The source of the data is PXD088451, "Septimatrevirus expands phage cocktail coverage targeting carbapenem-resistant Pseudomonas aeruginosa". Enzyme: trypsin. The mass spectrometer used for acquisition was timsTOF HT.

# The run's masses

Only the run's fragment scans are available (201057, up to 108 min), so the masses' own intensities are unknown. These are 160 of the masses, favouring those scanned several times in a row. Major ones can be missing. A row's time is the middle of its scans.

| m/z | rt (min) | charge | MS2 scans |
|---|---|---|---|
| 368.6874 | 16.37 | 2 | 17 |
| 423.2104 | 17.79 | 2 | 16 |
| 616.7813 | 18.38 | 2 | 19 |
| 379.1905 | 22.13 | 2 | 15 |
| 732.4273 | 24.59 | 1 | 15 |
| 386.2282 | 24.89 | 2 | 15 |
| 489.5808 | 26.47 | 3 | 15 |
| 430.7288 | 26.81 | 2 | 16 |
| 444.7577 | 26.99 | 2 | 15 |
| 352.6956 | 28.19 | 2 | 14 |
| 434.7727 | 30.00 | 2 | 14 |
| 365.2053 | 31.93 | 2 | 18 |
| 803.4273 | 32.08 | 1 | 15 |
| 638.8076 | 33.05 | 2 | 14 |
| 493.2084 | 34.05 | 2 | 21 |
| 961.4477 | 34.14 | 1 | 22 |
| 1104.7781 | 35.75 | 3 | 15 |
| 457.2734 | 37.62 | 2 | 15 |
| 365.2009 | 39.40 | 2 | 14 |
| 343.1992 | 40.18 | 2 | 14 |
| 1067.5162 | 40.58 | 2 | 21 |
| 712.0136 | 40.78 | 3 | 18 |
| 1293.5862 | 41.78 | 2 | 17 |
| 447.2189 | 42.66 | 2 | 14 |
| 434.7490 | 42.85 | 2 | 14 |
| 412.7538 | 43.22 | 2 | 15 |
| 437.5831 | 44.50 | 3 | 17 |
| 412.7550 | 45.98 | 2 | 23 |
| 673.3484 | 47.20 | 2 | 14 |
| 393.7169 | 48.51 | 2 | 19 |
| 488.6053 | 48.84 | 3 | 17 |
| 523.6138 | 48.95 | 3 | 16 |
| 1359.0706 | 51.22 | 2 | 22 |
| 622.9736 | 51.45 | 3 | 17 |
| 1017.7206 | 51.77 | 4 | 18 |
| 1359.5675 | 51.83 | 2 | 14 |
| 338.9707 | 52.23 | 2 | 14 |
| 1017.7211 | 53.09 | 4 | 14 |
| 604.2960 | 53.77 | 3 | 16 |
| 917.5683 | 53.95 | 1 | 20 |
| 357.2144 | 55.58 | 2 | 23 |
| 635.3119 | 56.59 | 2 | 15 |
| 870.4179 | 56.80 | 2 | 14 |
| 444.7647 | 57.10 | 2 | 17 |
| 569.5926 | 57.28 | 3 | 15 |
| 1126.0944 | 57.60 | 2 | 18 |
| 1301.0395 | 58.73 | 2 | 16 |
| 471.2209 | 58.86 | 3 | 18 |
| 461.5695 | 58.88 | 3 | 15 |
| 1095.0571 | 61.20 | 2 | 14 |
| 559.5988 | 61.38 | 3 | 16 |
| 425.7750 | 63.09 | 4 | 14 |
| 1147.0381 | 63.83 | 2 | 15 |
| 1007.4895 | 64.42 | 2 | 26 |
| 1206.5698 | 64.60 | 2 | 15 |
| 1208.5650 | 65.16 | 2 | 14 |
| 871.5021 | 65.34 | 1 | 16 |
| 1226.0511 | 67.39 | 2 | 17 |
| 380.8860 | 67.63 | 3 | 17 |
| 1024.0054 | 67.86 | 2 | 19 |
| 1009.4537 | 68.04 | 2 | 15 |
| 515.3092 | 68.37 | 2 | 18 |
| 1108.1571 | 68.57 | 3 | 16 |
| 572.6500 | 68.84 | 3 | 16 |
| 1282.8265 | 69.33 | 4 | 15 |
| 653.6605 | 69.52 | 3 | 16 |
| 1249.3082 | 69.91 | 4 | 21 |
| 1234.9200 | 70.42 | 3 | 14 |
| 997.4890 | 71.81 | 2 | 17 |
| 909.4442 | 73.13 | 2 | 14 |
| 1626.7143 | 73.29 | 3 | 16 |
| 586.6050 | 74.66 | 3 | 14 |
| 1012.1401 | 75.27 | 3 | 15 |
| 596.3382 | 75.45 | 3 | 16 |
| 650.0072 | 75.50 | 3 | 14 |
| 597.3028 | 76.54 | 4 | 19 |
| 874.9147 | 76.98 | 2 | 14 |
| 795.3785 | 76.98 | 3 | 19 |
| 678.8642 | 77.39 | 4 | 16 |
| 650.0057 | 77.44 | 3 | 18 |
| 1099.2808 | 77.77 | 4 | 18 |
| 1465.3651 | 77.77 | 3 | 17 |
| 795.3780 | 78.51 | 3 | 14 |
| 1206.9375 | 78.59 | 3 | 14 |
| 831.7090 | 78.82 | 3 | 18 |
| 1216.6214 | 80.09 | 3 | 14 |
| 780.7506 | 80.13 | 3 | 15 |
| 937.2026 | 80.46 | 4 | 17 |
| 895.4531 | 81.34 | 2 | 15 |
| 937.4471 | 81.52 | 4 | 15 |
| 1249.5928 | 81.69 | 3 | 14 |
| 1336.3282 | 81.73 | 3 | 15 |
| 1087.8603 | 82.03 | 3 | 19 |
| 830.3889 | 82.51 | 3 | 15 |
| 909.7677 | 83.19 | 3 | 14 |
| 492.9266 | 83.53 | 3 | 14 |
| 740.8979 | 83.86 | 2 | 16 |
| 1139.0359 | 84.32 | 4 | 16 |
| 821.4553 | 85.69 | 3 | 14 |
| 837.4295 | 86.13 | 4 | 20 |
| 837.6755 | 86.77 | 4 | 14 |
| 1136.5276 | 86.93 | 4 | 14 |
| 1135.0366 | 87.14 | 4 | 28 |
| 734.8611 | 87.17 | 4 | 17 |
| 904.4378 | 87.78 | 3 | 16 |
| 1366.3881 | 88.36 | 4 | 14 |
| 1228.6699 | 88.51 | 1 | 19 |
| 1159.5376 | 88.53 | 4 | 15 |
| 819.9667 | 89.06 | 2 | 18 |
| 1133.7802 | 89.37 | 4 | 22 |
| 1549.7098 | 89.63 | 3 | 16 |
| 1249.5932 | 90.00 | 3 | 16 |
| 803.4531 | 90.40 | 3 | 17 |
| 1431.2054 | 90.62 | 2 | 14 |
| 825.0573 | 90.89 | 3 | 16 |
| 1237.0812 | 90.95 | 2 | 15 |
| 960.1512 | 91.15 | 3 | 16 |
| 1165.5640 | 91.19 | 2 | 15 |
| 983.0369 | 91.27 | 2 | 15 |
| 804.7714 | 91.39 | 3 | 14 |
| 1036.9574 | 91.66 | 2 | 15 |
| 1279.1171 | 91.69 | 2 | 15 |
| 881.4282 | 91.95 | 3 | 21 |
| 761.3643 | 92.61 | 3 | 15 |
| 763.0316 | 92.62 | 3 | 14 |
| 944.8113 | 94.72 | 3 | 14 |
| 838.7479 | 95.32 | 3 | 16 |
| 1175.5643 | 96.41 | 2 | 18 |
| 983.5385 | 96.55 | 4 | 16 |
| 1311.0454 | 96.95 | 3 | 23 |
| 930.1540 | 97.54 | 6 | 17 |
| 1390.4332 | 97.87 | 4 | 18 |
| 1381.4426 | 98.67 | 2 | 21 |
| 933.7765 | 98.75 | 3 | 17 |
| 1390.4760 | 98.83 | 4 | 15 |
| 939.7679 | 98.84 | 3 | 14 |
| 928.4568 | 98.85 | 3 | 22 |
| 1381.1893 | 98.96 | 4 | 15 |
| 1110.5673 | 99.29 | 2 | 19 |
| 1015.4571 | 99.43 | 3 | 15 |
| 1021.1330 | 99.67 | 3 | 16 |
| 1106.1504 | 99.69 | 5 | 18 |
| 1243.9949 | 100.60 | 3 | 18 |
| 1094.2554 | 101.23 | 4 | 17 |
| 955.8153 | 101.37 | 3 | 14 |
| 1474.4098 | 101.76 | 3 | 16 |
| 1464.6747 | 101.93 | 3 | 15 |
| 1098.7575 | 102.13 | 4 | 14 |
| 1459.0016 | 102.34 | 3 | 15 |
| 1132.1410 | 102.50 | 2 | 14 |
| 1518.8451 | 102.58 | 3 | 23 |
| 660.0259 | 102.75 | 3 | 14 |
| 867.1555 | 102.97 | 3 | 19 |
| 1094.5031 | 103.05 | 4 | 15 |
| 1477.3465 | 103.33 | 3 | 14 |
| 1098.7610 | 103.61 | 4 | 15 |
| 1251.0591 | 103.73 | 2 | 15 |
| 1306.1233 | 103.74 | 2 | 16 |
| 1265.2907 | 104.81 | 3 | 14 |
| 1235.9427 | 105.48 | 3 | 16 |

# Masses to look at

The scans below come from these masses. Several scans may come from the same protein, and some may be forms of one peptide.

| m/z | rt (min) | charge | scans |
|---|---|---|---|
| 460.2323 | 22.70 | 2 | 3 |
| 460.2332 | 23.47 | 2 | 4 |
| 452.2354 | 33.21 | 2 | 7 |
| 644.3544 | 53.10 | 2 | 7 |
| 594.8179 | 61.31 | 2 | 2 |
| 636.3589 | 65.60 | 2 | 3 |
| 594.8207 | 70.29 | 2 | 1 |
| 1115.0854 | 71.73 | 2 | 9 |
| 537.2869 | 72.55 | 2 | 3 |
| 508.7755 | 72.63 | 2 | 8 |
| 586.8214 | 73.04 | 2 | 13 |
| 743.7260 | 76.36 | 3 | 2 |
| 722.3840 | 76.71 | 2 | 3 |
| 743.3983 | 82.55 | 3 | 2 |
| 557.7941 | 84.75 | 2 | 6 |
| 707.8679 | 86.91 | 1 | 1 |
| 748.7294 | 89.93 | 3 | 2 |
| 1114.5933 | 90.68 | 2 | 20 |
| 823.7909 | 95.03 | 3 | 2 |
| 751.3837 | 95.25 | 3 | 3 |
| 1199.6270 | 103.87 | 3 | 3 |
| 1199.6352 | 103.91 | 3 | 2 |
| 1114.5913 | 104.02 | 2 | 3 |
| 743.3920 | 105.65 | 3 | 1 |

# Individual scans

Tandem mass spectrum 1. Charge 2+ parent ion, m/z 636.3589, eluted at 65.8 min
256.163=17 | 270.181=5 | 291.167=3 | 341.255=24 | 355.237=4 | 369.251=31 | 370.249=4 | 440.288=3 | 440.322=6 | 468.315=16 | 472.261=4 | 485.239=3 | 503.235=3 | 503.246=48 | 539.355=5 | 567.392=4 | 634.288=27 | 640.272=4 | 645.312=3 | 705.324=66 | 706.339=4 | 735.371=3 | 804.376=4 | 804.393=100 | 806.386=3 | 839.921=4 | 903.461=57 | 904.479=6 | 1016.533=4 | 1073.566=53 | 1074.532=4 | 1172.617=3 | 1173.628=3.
Interpretation: VVGLVVAMPDGSK - 99%
Interpreted peaks:
  804.393 y8
  705.324 y7
  903.461 y9
  1073.566 y11
  503.246 y5
  369.251 b4
  634.288 y6
  341.255 a4
  256.163 b3
  468.315 b5
  440.322 a5
  270.181 int VGL
  567.392 b6
  1016.533 y10
  291.167 y3
  485.239 y5-H2O
  1173.628 y12 isotope
  1172.617 y12

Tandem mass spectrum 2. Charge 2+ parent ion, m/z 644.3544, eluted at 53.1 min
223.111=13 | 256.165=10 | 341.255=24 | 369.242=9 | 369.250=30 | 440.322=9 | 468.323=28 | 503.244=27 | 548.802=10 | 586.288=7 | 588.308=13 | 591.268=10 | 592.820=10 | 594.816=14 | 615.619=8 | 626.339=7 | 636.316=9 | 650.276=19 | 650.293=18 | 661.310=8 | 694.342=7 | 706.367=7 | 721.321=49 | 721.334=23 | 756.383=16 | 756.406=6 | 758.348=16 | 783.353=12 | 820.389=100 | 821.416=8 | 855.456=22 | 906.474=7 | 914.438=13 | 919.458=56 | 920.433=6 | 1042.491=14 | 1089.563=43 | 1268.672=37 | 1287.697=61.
Against scan 1, the neutral mass is about 15.99 Da heavier. The peaks in common include scan 1's b3, b4, b5 and y5. Shifted by that mass: scan 1's y6 to 650.276, y7 to 721.321, y8 to 820.389, y9 to 919.458, y11 to 1089.563.
Interpretation: VVGLVVAM[Oxidation]PDGSK - 99%
Interpreted peaks:
  820.389 y8
  1287.697 p
  919.458 y9
  721.321 y7
  1089.563 y11
  369.250 b4
  468.323 b5
  503.244 y5
  341.255 a4
  855.456 y9-CH4SO
  650.276 y6
  594.816 y12++
  256.165 b3
  440.322 a5
  586.288 y6-CH4SO

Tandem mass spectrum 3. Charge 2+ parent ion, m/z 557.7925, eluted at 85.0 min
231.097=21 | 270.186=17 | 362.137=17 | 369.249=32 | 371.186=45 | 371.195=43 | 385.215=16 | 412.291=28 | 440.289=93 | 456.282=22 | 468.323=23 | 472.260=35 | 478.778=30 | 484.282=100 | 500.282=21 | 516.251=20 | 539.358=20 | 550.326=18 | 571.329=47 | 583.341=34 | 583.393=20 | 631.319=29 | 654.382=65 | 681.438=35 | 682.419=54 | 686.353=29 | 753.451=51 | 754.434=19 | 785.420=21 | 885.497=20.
Interpretation: DVVGLVVAMPD - 99%
Interpreted peaks:
  484.282 b5
  682.419 b7
  753.451 b8
  371.195 b4
  583.341 b6
  369.249 int VVGL
  631.319 y6
  456.282 a5
  231.097 y2
  362.137 y3

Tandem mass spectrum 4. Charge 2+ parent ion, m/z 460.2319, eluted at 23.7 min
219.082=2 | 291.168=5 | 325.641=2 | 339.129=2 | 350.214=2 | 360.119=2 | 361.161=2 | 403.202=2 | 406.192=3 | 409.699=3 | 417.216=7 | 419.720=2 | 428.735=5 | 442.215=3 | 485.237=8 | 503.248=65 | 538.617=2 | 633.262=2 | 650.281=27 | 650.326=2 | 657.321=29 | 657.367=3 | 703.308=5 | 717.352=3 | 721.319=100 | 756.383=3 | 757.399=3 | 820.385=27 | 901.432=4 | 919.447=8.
Compared with scan 2, the neutral mass is about 368.25 Da lighter. Recurring here: that scan's y5, y6, y7 and y8.
Interpretation: VVAM[Oxidation]PDGSK - 99%
Interpreted peaks:
  721.319 y7
  503.248 y5
  657.321 y7-CH4SO
  650.281 y6
  820.385 y8
  485.237 y5-H2O
  417.216 b4
  291.168 y3
  703.308 y7-H2O
  756.383 y8-CH4SO
  406.192 y4
  360.119 int M[Oxidation]PD
  633.262 y6-NH3
  361.161 y7++
  325.641 y6++

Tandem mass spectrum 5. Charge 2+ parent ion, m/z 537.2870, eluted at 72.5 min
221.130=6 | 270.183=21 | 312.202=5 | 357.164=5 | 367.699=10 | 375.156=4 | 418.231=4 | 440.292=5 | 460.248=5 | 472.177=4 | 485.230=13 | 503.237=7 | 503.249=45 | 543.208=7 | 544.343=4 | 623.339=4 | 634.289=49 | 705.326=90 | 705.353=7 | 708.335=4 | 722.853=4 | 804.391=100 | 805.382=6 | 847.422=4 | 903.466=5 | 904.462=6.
Compared with scan 1, the neutral mass is about 198.14 Da lighter. Shared peaks include that scan's y5, y6, y7, y8 and y9.
Interpretation: GLVVAMPDGSK - 99%
Interpreted peaks:
  804.391 y8
  705.326 y7
  634.289 y6
  503.249 y5
  270.183 b3
  485.230 y5-H2O
  440.292 b5
  903.466 y9

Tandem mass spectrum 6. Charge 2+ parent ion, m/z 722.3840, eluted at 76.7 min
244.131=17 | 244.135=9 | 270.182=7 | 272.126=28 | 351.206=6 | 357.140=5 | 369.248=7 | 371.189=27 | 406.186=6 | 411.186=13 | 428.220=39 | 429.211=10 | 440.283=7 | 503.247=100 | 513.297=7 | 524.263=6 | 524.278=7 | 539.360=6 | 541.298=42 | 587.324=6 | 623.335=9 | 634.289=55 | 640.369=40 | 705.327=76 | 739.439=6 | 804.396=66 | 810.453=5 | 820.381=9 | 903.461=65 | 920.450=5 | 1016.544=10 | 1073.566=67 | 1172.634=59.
Compared with scan 1, the neutral mass is about 172.05 Da heavier. The peaks in common include scan 1's y5, y6, y7, y8, y9, y10, y11 and y12. Shifted by that mass: that scan's b3 to 428.220 (b4 here), b4 to 541.298 (b5 here), b5 to 640.369 (b6 here), b6 to 739.439 (b7 here).
Interpretation: [Carbamidomethyl]-DVVGLVVAMPDGSK - 65% / D[Carbamidomethyl]VVGLVVAMPDGSK - 10%
Interpreted peaks, taking the likeliest candidate:
  503.247 y5
  705.327 y7
  1073.566 y11
  804.396 y8
  903.461 y9
  1172.634 y12
  634.289 y6
  541.298 b5
  640.369 b6
  428.220 b4
  272.126 b2
  371.189 b3
  244.131 a2
  1016.544 y10
  369.248 int VVGL
  270.182 int VGL
  406.186 y4
  739.439 b7
  357.140 int PDGS

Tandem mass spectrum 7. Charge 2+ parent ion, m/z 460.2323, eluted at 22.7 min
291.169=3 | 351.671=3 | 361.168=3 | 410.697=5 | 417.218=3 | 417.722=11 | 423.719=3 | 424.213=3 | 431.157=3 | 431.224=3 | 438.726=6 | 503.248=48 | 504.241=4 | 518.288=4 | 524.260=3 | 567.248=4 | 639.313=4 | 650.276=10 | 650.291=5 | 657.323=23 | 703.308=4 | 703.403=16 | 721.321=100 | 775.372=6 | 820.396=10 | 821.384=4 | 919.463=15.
Same precursor as scan 4. The peaks in common include that scan's b4, y3, y5, y6, y7, y7++ and y8.
Interpretation: VVAM[Oxidation]PDGSK - 99%
Interpreted peaks:
  721.321 y7
  503.248 y5
  657.323 y7-CH4SO
  919.463 p
  820.396 y8
  650.276 y6
  410.697 y8++
  703.308 y7-H2O
  291.169 y3
  361.168 y7++
  417.218 b4

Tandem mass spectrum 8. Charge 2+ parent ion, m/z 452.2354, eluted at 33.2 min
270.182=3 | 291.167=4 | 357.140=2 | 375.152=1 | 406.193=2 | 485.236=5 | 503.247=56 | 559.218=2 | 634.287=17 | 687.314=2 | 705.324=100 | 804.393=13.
Against scan 4, this peptide measures about 15.99 Da lighter. Shared peaks include scan 4's y3, y4 and y5. Shifted by that mass: that scan's y6 to 634.287, y7 to 705.324, y8 to 804.393.
Interpretation: VVAMPDGSK - 99%
Interpreted peaks:
  705.324 y7
  503.247 y5
  634.287 y6
  804.393 y8
  485.236 y5-H2O
  291.167 y3
  270.182 b3
  406.193 y4
  357.140 int PDGS
  687.314 y7-H2O

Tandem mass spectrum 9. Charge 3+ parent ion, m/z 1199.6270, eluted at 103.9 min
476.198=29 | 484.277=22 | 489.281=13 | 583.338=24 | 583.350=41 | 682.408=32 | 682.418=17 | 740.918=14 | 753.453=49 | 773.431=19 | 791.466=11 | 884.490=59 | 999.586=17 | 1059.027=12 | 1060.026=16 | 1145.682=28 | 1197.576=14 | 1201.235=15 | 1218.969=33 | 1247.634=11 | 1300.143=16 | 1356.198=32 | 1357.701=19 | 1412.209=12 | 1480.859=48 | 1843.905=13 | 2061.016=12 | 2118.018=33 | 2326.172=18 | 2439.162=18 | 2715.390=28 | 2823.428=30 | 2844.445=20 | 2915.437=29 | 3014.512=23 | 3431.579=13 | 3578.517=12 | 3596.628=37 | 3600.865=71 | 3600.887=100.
Against scan 3, this peptide measures about 2482.29 Da heavier. The peaks in common include scan 3's b5, b6, b7 and b8. Shifted by that mass: scan 3's y3 to 2844.445 (y28 here).
Interpretation: DVVGLVVAMPDGSKITC[Carbamidomethyl]TN[Deamidated]GTPIDGVLINAVASVGR - 75%
Interpreted peaks:
  884.490 b9
  753.453 b8
  1480.859 y15
  583.350 b6
  1356.198 b27++
  2915.437 y29
  3014.512 y30
  484.277 b5
  2844.445 y28
  773.431 y8
  682.418 b7
  999.586 y10
  1300.143 y26-NH3++
  740.918 y15++
  489.281 y5
  1843.905 b18
  1059.027 b21++
  791.466 y16++

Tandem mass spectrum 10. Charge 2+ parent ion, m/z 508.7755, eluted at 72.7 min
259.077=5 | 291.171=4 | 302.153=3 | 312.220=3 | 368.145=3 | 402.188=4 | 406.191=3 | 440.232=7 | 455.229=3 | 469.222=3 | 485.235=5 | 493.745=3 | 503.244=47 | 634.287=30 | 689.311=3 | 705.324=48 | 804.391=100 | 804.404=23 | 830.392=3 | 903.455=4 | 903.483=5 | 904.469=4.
Relative to scan 5, this peptide measures about 57.02 Da lighter. Shared peaks include scan 5's y5, y6, y7, y8 and y9.
Interpretation: LVVAMPDGSK - 99%
Interpreted peaks:
  804.391 y8
  705.324 y7
  503.244 y5
  634.287 y6
  485.235 y5-H2O
  291.171 y3
  903.455 y9
  406.191 y4
  302.153 int VAM

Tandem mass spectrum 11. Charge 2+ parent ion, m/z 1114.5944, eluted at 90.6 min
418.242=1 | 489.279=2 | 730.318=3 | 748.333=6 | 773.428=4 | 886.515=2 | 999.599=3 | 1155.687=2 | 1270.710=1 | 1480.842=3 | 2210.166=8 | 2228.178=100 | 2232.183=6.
Interpretation: ITC[Carbamidomethyl]TNGTPIDGVLINAVASVGR - 90%
Interpreted peaks:
  2228.178 p
  748.333 b7
  773.428 y8
  730.318 b7-H2O
  1480.842 y15
  999.599 y10
  489.279 y5
  886.515 y9
  1155.687 y12
  418.242 y4
  1270.710 y13

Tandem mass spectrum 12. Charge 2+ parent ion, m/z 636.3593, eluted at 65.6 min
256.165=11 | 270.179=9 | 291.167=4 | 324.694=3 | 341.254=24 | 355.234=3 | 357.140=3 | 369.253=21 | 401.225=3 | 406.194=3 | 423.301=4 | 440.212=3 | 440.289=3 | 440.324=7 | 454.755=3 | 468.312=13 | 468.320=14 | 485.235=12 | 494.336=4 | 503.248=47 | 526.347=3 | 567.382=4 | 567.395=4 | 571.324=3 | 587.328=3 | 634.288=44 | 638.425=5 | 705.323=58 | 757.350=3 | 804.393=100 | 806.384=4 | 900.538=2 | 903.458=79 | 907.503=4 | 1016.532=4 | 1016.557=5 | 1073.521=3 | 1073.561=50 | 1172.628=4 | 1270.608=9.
The same precursor as scan 1 and at about the same time. The peaks in common include that scan's y5, y6, y7, y8, y9, y10, y11 and y12.
Interpretation: VVGLVVAMPDGSK - 99%
Interpreted peaks:
  804.393 y8
  903.458 y9
  705.323 y7
  1073.561 y11
  503.248 y5
  634.288 y6
  341.254 a4
  369.253 b4
  468.320 b5
  485.235 y5-H2O
  256.165 b3
  270.179 int VGL
  440.324 a5
  638.425 b7
  291.167 y3
  1016.532 y10
  567.382 b6
  1172.628 y12
  406.194 y4
  357.140 int PDGS
  401.225 int VVAM

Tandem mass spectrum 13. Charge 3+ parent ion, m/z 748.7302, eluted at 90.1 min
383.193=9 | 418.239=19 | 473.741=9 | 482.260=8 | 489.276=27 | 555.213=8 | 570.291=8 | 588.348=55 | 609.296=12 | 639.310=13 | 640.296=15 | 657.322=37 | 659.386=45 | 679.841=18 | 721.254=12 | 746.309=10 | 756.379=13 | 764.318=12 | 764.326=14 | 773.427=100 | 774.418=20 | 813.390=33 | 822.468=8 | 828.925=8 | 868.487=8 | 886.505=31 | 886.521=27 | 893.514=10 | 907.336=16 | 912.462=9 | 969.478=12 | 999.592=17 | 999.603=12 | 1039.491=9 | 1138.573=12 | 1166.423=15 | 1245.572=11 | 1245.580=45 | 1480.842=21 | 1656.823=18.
Interpretation: unidentified

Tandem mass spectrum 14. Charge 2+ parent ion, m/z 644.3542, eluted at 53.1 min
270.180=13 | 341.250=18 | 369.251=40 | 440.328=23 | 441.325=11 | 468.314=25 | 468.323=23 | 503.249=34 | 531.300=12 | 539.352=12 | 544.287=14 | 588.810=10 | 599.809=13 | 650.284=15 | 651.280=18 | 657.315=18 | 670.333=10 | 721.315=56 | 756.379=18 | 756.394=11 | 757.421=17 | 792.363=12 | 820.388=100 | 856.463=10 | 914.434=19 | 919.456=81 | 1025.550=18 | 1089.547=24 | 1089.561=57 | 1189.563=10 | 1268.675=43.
The same precursor as scan 2 and at about the same time. Recurring here: that scan's b4, b5, y5, y6, y7, y8, y9 and y11.
Interpretation: VVGLVVAM[Oxidation]PDGSK - 99%
Interpreted peaks:
  820.388 y8
  919.456 y9
  1089.561 y11
  721.315 y7
  369.251 b4
  503.249 y5
  468.314 b5
  650.284 y6
  270.180 int VGL
  756.394 y8-CH4SO

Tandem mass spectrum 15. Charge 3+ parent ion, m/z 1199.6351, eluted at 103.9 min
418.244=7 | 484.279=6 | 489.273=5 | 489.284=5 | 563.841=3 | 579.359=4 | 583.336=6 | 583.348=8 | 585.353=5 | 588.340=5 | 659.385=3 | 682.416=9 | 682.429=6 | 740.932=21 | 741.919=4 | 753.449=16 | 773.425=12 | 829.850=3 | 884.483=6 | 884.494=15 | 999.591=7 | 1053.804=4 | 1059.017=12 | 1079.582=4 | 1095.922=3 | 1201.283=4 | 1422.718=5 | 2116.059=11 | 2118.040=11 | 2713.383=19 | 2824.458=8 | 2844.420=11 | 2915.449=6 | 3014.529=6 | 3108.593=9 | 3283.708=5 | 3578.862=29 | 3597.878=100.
Against scan 11, this peptide measures about 1368.71 Da heavier. Recurring here: scan 11's y4, y5, y8 and y10.
Interpretation: DVVGLVVAMPDGSKITC[Carbamidomethyl]TN[Deamidated]GTPIDGVLINAVASVGR - 80%
Interpreted peaks:
  740.932 y15++
  2713.383 y27
  753.449 b8
  884.494 b9
  773.425 y8
  1059.017 b21++
  2844.420 y28
  2116.059 y21
  682.416 b7
  3108.593 b31
  583.348 b6
  2824.458 b28
  999.591 y10
  418.244 y4
  484.279 b5
  2915.449 y29
  3014.529 y30
  588.340 y6
  3283.708 y33
  489.273 y5
  1422.718 y28++
  659.385 y7

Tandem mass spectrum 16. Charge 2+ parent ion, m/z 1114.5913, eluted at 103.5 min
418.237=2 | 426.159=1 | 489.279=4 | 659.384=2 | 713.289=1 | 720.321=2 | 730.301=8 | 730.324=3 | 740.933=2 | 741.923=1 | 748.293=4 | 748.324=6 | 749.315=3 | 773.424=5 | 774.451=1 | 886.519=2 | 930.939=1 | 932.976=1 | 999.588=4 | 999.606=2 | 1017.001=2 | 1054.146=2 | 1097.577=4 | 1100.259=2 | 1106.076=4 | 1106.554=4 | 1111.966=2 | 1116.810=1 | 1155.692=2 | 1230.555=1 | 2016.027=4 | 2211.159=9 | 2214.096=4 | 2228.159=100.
Same precursor as scan 11, but 13 min later. The peaks in common include scan 11's b7, y4, y5, y8, y9, y10 and y12.
Interpretation: ITC[Carbamidomethyl]TNGTPIDGVLINAVASVGR - 90%
Interpreted peaks:
  2228.159 p
  748.324 b7
  773.424 y8
  999.588 y10
  1106.076 p-NH3++
  489.279 y5
  730.324 b7-H2O
  418.237 y4
  886.519 y9
  1155.692 y12
  659.384 y7
  740.933 y15++

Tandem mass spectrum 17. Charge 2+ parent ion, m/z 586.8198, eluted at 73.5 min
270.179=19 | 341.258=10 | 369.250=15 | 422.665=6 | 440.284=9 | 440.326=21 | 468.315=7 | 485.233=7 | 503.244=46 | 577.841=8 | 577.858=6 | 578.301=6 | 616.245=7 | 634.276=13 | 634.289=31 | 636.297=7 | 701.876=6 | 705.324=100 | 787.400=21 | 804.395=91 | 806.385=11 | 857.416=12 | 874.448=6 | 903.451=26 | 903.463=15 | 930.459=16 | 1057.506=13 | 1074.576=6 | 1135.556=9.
Relative to scan 5, this peptide measures about 99.07 Da heavier. Recurring here: that scan's y5, y6, y7, y8 and y9. Shifted by that mass: that scan's b3 to 369.250 (b4 here).
Interpretation: VGLVVAMPDGSK - 90%
Interpreted peaks:
  705.324 y7
  804.395 y8
  503.244 y5
  634.289 y6
  440.326 a5
  270.179 b3
  903.463 y9
  369.250 b4
  341.258 a4
  485.233 y5-H2O
  468.315 b5
  578.301 p-NH3++

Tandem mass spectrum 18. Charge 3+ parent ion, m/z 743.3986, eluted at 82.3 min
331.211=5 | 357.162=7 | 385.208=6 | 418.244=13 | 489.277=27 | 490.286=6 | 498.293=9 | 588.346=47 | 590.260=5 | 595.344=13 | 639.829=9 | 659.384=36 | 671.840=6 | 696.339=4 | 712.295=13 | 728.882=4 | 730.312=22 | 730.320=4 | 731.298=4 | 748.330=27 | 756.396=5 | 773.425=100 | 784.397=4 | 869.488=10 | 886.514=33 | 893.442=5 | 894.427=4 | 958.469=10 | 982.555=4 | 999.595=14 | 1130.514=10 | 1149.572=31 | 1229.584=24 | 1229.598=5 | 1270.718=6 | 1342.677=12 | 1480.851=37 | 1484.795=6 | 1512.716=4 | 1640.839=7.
The same neutral mass as scan 11, in a different charge state, but 8 min earlier. The peaks in common include that scan's b7, y4, y5, y8, y9, y10, y13 and y15.
Interpretation: ITC[Carbamidomethyl]TNGTPIDGVLINAVASVGR - 99%
Interpreted peaks:
  773.425 y8
  588.346 y6
  1480.851 y15
  659.384 y7
  886.514 y9
  489.277 y5
  748.330 b7
  1229.584 b12
  999.595 y10
  418.244 y4
  595.344 int PIDGVL
  1342.677 b13
  869.488 y9-NH3
  1130.514 b11
  958.469 b9
  1640.839 b16
  357.162 b3-H2O
  1270.718 y13
  385.208 int IDGV
  590.260 b5
  756.396 y8-NH3
  331.211 y3
  730.320 b7-H2O
  731.298 b7-NH3

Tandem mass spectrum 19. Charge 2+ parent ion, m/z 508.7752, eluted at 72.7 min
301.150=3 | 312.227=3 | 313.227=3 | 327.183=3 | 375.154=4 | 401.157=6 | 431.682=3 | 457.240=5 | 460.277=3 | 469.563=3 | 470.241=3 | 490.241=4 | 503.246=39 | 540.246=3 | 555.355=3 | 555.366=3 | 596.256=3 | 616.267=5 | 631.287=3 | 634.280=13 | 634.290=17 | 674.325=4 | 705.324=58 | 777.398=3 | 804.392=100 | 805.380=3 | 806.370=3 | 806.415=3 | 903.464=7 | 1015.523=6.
Same precursor as scan 10 and at about the same time. Shared peaks include scan 10's y5, y6, y7, y8 and y9.
Interpretation: LVVAMPDGSK - 99%
Interpreted peaks:
  804.392 y8
  705.324 y7
  503.246 y5
  634.290 y6
  903.464 y9
  312.227 b3

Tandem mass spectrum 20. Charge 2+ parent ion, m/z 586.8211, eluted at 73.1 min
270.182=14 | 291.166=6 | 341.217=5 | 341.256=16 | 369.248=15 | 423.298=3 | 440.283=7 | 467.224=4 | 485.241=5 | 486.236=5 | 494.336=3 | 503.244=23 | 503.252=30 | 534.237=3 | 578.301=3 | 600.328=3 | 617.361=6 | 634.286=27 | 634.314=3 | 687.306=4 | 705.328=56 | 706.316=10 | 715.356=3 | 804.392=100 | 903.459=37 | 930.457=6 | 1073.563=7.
The same precursor as scan 17 and at about the same time. Shared peaks include that scan's b3, b4, y5, y6, y7, y8 and y9.
Interpretation: VGLVVAMPDGSK - 99%
Interpreted peaks:
  804.392 y8
  705.328 y7
  903.459 y9
  634.286 y6
  503.244 y5
  341.256 a4
  369.248 b4
  270.182 b3
  1073.563 y11
  291.166 y3
  687.306 y7-H2O
  578.301 p-NH3++

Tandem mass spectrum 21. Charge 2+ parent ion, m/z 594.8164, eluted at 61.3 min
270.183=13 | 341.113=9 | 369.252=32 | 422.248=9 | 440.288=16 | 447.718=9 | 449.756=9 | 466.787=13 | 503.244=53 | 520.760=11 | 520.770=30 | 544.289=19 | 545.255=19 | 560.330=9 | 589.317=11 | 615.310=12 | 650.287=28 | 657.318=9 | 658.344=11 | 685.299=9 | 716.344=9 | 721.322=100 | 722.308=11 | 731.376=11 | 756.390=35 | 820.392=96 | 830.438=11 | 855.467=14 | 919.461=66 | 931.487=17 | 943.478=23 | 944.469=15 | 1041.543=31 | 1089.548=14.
Against scan 20, the neutral mass is about 15.99 Da heavier. Shared peaks include scan 20's b3, b4 and y5. Shifted by that mass: that scan's y6 to 650.287, y7 to 721.322, y8 to 820.392, y9 to 919.461.
Interpretation: VGLVVAM[Oxidation]PDGSK - 99%
Interpreted peaks:
  721.322 y7
  820.392 y8
  919.461 y9
  503.244 y5
  756.390 y8-CH4SO
  369.252 b4
  650.287 y6
  855.467 y9-CH4SO
  270.183 b3

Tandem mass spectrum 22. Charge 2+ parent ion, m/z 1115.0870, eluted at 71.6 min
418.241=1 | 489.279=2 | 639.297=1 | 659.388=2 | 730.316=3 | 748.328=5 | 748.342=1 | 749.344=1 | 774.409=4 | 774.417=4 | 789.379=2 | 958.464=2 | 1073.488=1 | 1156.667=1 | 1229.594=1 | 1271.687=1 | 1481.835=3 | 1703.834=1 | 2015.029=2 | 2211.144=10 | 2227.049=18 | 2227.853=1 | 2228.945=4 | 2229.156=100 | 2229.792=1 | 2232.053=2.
Against scan 11, the neutral mass is about 0.99 Da heavier. The peaks in common include that scan's b7, y4 and y5. Shifted by that mass: that scan's y8 to 774.409, y12 to 1156.667, y13 to 1271.687, y15 to 1481.835.
Interpretation: ITC[Carbamidomethyl]TNGTPIDGVLIN[Deamidated]AVASVGR - 90%
Interpreted peaks:
  2229.156 p
  748.328 b7
  774.409 y8
  730.316 b7-H2O
  1481.835 y15
  489.279 y5
  958.464 b9
  2015.029 y20
  659.388 y7
  418.241 y4
  1156.667 y12
  1073.488 b10
  1271.687 y13
  1229.594 b12

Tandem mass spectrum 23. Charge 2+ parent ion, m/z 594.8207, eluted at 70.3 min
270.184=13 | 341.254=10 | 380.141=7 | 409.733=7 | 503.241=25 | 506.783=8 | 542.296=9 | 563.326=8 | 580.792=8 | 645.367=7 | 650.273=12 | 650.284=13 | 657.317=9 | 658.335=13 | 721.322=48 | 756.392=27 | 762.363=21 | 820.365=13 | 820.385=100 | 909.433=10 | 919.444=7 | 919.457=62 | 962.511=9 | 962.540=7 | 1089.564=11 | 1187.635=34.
Same precursor as scan 21, but 9 min later. Shared peaks include that scan's b3, y6, y7, y8 and y9.
Interpretation: VGLVVAM[Oxidation]PDGSK - 99%
Interpreted peaks:
  820.385 y8
  919.457 y9
  721.322 y7
  756.392 y8-CH4SO
  650.284 y6
  270.184 b3
  1089.564 y11
  657.317 y7-CH4SO

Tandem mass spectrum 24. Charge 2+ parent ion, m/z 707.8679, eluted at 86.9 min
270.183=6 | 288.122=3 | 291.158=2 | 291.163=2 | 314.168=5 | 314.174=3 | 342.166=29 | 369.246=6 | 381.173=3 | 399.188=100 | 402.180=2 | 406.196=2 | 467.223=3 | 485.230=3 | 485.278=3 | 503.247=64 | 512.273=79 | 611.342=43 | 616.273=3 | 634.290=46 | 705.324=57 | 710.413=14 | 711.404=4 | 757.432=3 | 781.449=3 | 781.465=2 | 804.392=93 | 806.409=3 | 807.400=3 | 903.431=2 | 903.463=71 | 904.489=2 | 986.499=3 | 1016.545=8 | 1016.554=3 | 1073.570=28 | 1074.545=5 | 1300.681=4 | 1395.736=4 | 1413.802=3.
Against scan 12, the neutral mass is about 143.02 Da heavier. Shared peaks include scan 12's y4, y5, y6, y7, y8, y9, y10 and y11. Moved by the same mass: scan 12's b3 to 399.188 (b4 here), b4 to 512.273 (b5 here), b5 to 611.342 (b6 here), b6 to 710.413 (b7 here), b7 to 781.449 (b8 here).
Interpretation: [Formyl]-DVVGLVVAMPDGSK - 90%
Interpreted peaks:
  399.188 b4
  804.392 y8
  512.273 b5
  903.463 y9
  503.247 y5
  705.324 y7
  634.290 y6
  611.342 b6
  342.166 b3
  1073.570 y11
  710.413 b7
  1016.545 y10
  270.183 int VGL
  314.168 a3
  781.449 b8
  485.230 y5-H2O
  616.273 y6-H2O
  381.173 b4-H2O
  406.196 y4
  291.163 y3

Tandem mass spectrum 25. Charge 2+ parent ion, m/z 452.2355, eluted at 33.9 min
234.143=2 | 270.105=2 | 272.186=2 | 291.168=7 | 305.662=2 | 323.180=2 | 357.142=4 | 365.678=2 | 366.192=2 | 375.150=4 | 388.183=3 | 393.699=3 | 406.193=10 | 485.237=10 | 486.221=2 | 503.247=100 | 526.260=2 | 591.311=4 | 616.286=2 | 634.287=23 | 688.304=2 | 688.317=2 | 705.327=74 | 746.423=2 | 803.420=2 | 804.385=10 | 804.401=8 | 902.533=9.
The same precursor as scan 8. The peaks in common include scan 8's y3, y4, y5, y6, y7 and y8.
Interpretation: VVAMPDGSK - 99%
Interpreted peaks:
  503.247 y5
  705.327 y7
  634.287 y6
  485.237 y5-H2O
  804.385 y8
  406.193 y4
  291.168 y3
  357.142 int PDGS
  393.699 y8-H2O++
  388.183 y4-H2O
  486.221 y5-NH3
  688.304 y7-NH3
  234.143 y2
  616.286 y6-H2O

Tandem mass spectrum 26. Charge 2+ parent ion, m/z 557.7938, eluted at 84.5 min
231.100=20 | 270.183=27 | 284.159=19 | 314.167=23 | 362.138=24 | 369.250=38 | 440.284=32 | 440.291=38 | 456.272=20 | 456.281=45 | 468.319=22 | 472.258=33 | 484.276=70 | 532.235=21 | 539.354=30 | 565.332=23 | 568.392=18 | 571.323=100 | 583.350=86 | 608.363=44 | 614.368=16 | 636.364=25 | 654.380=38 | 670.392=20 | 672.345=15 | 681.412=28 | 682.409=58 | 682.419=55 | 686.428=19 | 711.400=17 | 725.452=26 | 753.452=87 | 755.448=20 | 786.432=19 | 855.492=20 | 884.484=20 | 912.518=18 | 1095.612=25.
Same precursor as scan 3. Recurring here: scan 3's b5, b6, b7, b8, y2 and y3.
Interpretation: DVVGLVVAMPD - 99%
Interpreted peaks:
  753.452 b8
  583.350 b6
  484.276 b5
  682.409 b7
  456.281 a5
  369.250 int VVGL
  270.183 int VGL
  725.452 a8
  362.138 y3
  314.167 b3
  565.332 b6-H2O
  532.235 y5
  884.484 b9
  231.100 y2

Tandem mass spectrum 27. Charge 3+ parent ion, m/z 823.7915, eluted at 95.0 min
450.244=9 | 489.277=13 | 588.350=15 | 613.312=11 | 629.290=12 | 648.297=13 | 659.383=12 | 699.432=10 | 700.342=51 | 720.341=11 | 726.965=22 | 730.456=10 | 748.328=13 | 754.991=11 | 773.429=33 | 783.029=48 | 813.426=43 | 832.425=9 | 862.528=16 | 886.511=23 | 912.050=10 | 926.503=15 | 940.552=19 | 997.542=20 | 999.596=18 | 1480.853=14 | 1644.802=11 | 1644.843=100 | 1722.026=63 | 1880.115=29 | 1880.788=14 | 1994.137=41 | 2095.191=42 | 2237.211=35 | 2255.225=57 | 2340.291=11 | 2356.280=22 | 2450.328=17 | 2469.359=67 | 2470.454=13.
Compared with scan 11, the neutral mass is about 241.18 Da heavier. The peaks in common include scan 11's b7. Moved by the same mass: scan 11's y5 to 730.456 (y7 here), y15 to 1722.026 (y17 here).
Interpretation: ITC[Carbamidomethyl]TNGTPIDGVLINAVASVGRLK - 90%
Interpreted peaks:
  2469.359 p
  1722.026 y17
  2255.225 y22
  2095.191 y21
  1994.137 y20
  2237.211 y22-H2O
  1880.115 y19
  2356.280 y23
  940.552 y19++
  748.328 b7
  730.456 y7
  912.050 y18++
Further peaks fit a co-eluting peptide: VGSFEQALISYFQR (2+, m/z 822.93): y3 450.244, y4 613.312, b6 648.297, y5 700.342, y6 813.426, b8 832.425, y8 997.542

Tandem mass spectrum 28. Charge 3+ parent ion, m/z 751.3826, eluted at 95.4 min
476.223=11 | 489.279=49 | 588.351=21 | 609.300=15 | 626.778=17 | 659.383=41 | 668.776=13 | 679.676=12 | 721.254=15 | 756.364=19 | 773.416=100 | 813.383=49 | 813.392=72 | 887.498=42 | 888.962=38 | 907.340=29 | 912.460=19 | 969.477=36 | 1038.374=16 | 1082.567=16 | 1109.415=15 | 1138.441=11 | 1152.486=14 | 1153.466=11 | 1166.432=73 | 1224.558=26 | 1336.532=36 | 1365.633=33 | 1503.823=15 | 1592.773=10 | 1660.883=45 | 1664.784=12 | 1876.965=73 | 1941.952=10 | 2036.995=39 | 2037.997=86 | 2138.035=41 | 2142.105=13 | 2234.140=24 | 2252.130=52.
Interpretation: ITC[Carbamidomethyl]TNGTPIDGVLINAVASVGR with an aluminium ion in place of three protons (+23.958 Da) (unlocalised) - 40%
Interpreted peaks:
  773.416 y8
  2037.997 y20
  2252.130 p
  489.279 y5
  659.383 y7
  888.962 y18++
  588.351 y6
  1664.784 b16
  476.223 b4

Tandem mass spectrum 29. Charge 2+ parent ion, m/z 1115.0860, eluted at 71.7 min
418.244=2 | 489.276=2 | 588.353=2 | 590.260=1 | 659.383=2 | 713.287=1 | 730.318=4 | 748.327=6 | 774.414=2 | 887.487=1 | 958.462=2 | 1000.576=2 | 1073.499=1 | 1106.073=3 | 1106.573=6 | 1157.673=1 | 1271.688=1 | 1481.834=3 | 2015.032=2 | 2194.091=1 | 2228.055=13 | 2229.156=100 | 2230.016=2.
Same precursor as scan 22 and at about the same time. Recurring here: that scan's b10, y4, y5, y7, y8, y13, y15 and y20.
Interpretation: ITC[Carbamidomethyl]TNGTPIDGVLIN[Deamidated]AVASVGR - 99%
Interpreted peaks:
  2229.156 p
  748.327 b7
  1106.573 p-NH3++
  730.318 b7-H2O
  1106.073 p-H2O++
  1481.834 y15
  774.414 y8
  659.383 y7
  958.462 b9
  2015.032 y20
  1000.576 y10
  489.276 y5
  588.353 y6
  418.244 y4
  887.487 y9
  1073.499 b10
  590.260 b5
  1271.688 y13

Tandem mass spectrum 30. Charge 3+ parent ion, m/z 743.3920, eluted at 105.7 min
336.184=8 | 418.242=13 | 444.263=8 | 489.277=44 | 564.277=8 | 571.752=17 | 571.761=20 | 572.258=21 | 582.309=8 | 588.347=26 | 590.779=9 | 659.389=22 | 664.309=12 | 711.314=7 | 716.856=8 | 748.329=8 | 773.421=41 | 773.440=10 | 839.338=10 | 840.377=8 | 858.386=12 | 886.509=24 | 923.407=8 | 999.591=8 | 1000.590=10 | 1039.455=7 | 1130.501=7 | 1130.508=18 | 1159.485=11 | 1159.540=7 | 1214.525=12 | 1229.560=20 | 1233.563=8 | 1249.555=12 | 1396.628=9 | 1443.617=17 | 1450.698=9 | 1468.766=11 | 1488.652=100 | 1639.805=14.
The same neutral mass as scan 16, at another charge, but 2 min later. The peaks in common include that scan's b7, y4, y5, y7, y8, y9 and y10.
Interpretation: ITC[Carbamidomethyl]TNGTPIDGVLINAVASVGR - 90%
Interpreted peaks:
  489.277 y5
  773.421 y8
  588.347 y6
  886.509 y9
  659.389 y7
  572.258 b5-H2O
  1229.560 b12
  1130.508 b11
  418.242 y4
  748.329 b7
  999.591 y10

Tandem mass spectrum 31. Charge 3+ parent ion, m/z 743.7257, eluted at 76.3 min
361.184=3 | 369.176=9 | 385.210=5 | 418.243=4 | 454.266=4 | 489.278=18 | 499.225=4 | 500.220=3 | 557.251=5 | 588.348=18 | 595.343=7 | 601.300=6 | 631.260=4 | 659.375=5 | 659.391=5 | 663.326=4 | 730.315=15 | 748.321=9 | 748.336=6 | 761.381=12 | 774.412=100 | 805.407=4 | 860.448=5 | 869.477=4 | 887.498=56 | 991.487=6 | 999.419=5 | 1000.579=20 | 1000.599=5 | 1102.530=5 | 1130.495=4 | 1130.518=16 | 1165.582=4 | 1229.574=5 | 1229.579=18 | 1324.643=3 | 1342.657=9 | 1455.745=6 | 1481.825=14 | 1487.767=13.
The same neutral mass as scan 29, in a different charge state, but 5 min later. The peaks in common include scan 29's y4, y5, y6, y7, y8, y9, y10 and y15.
Interpretation: ITC[Carbamidomethyl]TNGTPIDGVLIN[Deamidated]AVASVGR - 90%
Interpreted peaks:
  774.412 y8
  887.498 y9
  1000.579 y10
  1229.579 b12
  489.278 y5
  588.348 y6
  1130.518 b11
  730.315 b7-H2O
  1481.825 y15
  1342.657 b13
  595.343 int PIDGVL
  1455.745 b14
  748.336 b7
  659.391 y7
  385.210 int IDGV
  418.243 y4
  869.477 y9-H2O
  1324.643 b13-H2O

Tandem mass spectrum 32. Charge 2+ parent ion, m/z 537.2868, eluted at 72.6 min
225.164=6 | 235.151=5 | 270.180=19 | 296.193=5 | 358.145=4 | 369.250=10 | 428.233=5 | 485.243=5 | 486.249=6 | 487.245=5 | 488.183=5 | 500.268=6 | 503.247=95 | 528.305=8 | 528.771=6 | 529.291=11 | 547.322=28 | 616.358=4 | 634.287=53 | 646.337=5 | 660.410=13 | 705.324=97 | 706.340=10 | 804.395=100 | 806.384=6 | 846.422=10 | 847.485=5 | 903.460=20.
The same precursor as scan 5 and at about the same time. Recurring here: that scan's b3, y5, y6, y7, y8 and y9.
Interpretation: GLVVAMPDGSK - 99%
Interpreted peaks:
  804.395 y8
  705.324 y7
  503.247 y5
  634.287 y6
  903.460 y9
  270.180 b3
  369.250 b4
  500.268 y10-NH3++
  528.771 p-NH3++

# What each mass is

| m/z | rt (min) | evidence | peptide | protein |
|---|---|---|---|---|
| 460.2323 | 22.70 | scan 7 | VVAM[Oxidation]PDGSK | Tail fiber protein (A0A6M4B9N9) |
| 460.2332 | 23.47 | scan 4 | VVAM[Oxidation]PDGSK | Tail fiber protein (A0A6M4B9N9) |
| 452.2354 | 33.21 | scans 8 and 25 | VVAMPDGSK | Tail fiber protein (A0A6M4B9N9) |
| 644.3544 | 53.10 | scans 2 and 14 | VVGLVVAM[Oxidation]PDGSK | Tail fiber protein (A0A6M4B9N9) |
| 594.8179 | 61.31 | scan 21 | VGLVVAM[Oxidation]PDGSK | Tail fiber protein (A0A6M4B9N9) |
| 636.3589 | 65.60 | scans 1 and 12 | VVGLVVAMPDGSK | Tail fiber protein (A0A6M4B9N9) |
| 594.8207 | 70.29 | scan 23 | VGLVVAM[Oxidation]PDGSK | Tail fiber protein (A0A6M4B9N9) |
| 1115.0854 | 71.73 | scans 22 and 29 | ITC[Carbamidomethyl]TNGTPIDGVLIN[Deamidated]AVASVGR | Tail fiber protein (A0A6M4B9N9) |
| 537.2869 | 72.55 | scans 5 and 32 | GLVVAMPDGSK | Tail fiber protein (A0A6M4B9N9) |
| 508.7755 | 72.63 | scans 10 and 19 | LVVAMPDGSK | Tail fiber protein (A0A6M4B9N9) |
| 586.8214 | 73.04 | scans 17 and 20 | VGLVVAMPDGSK | Tail fiber protein (A0A6M4B9N9) |
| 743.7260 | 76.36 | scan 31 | ITC[Carbamidomethyl]TNGTPIDGVLIN[Deamidated]AVASVGR | Tail fiber protein (A0A6M4B9N9) |
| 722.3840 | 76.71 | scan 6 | [Carbamidomethyl]-DVVGLVVAMPDGSK (uncertain) | Tail fiber protein (A0A6M4B9N9), if the peptide is right |
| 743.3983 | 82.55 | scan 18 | ITC[Carbamidomethyl]TNGTPIDGVLINAVASVGR | Tail fiber protein (A0A6M4B9N9) |
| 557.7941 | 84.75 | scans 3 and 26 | DVVGLVVAMPD | Tail fiber protein (A0A6M4B9N9) |
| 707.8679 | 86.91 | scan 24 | [Formyl]-DVVGLVVAMPDGSK | Tail fiber protein (A0A6M4B9N9) |
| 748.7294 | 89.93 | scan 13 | unknown | - |
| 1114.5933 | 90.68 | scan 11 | ITC[Carbamidomethyl]TNGTPIDGVLINAVASVGR | Tail fiber protein (A0A6M4B9N9) |
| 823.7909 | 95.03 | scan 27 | ITC[Carbamidomethyl]TNGTPIDGVLINAVASVGRLK | Tail fiber protein (A0A6M4B9N9) |
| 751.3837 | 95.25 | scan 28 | ITC[Carbamidomethyl]TNGTPIDGVLINAVASVGR + an aluminium ion in place of three protons (+23.958 Da) (site open) (only a guess) | Tail fiber protein (A0A6M4B9N9), if the peptide is right |
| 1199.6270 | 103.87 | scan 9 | DVVGLVVAMPDGSKITC[Carbamidomethyl]TN[Deamidated]GTPIDGVLINAVASVGR (uncertain) | Tail fiber protein (A0A6M4B9N9), if the peptide is right |
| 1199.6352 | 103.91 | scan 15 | DVVGLVVAMPDGSKITC[Carbamidomethyl]TN[Deamidated]GTPIDGVLINAVASVGR (uncertain) | Tail fiber protein (A0A6M4B9N9), if the peptide is right |
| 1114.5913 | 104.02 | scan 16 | ITC[Carbamidomethyl]TNGTPIDGVLINAVASVGR | Tail fiber protein (A0A6M4B9N9) |
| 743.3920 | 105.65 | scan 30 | ITC[Carbamidomethyl]TNGTPIDGVLINAVASVGR | Tail fiber protein (A0A6M4B9N9) |

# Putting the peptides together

- Scans 1, 2, 3, 4, 5, 7, 8, 10, 11, 12, 14, 16, 17, 18, 19, 20, 21, 22, 23, 24, 25, 26, 27, 29, 30, 31 and 32: 9 peptides of Tail fiber protein (A0A6M4B9N9, Pseudomonas phage Epa15). These scans cover residues 96-133 of its 150 residues. Scans 6, 9, 15 and 28 may belong here too.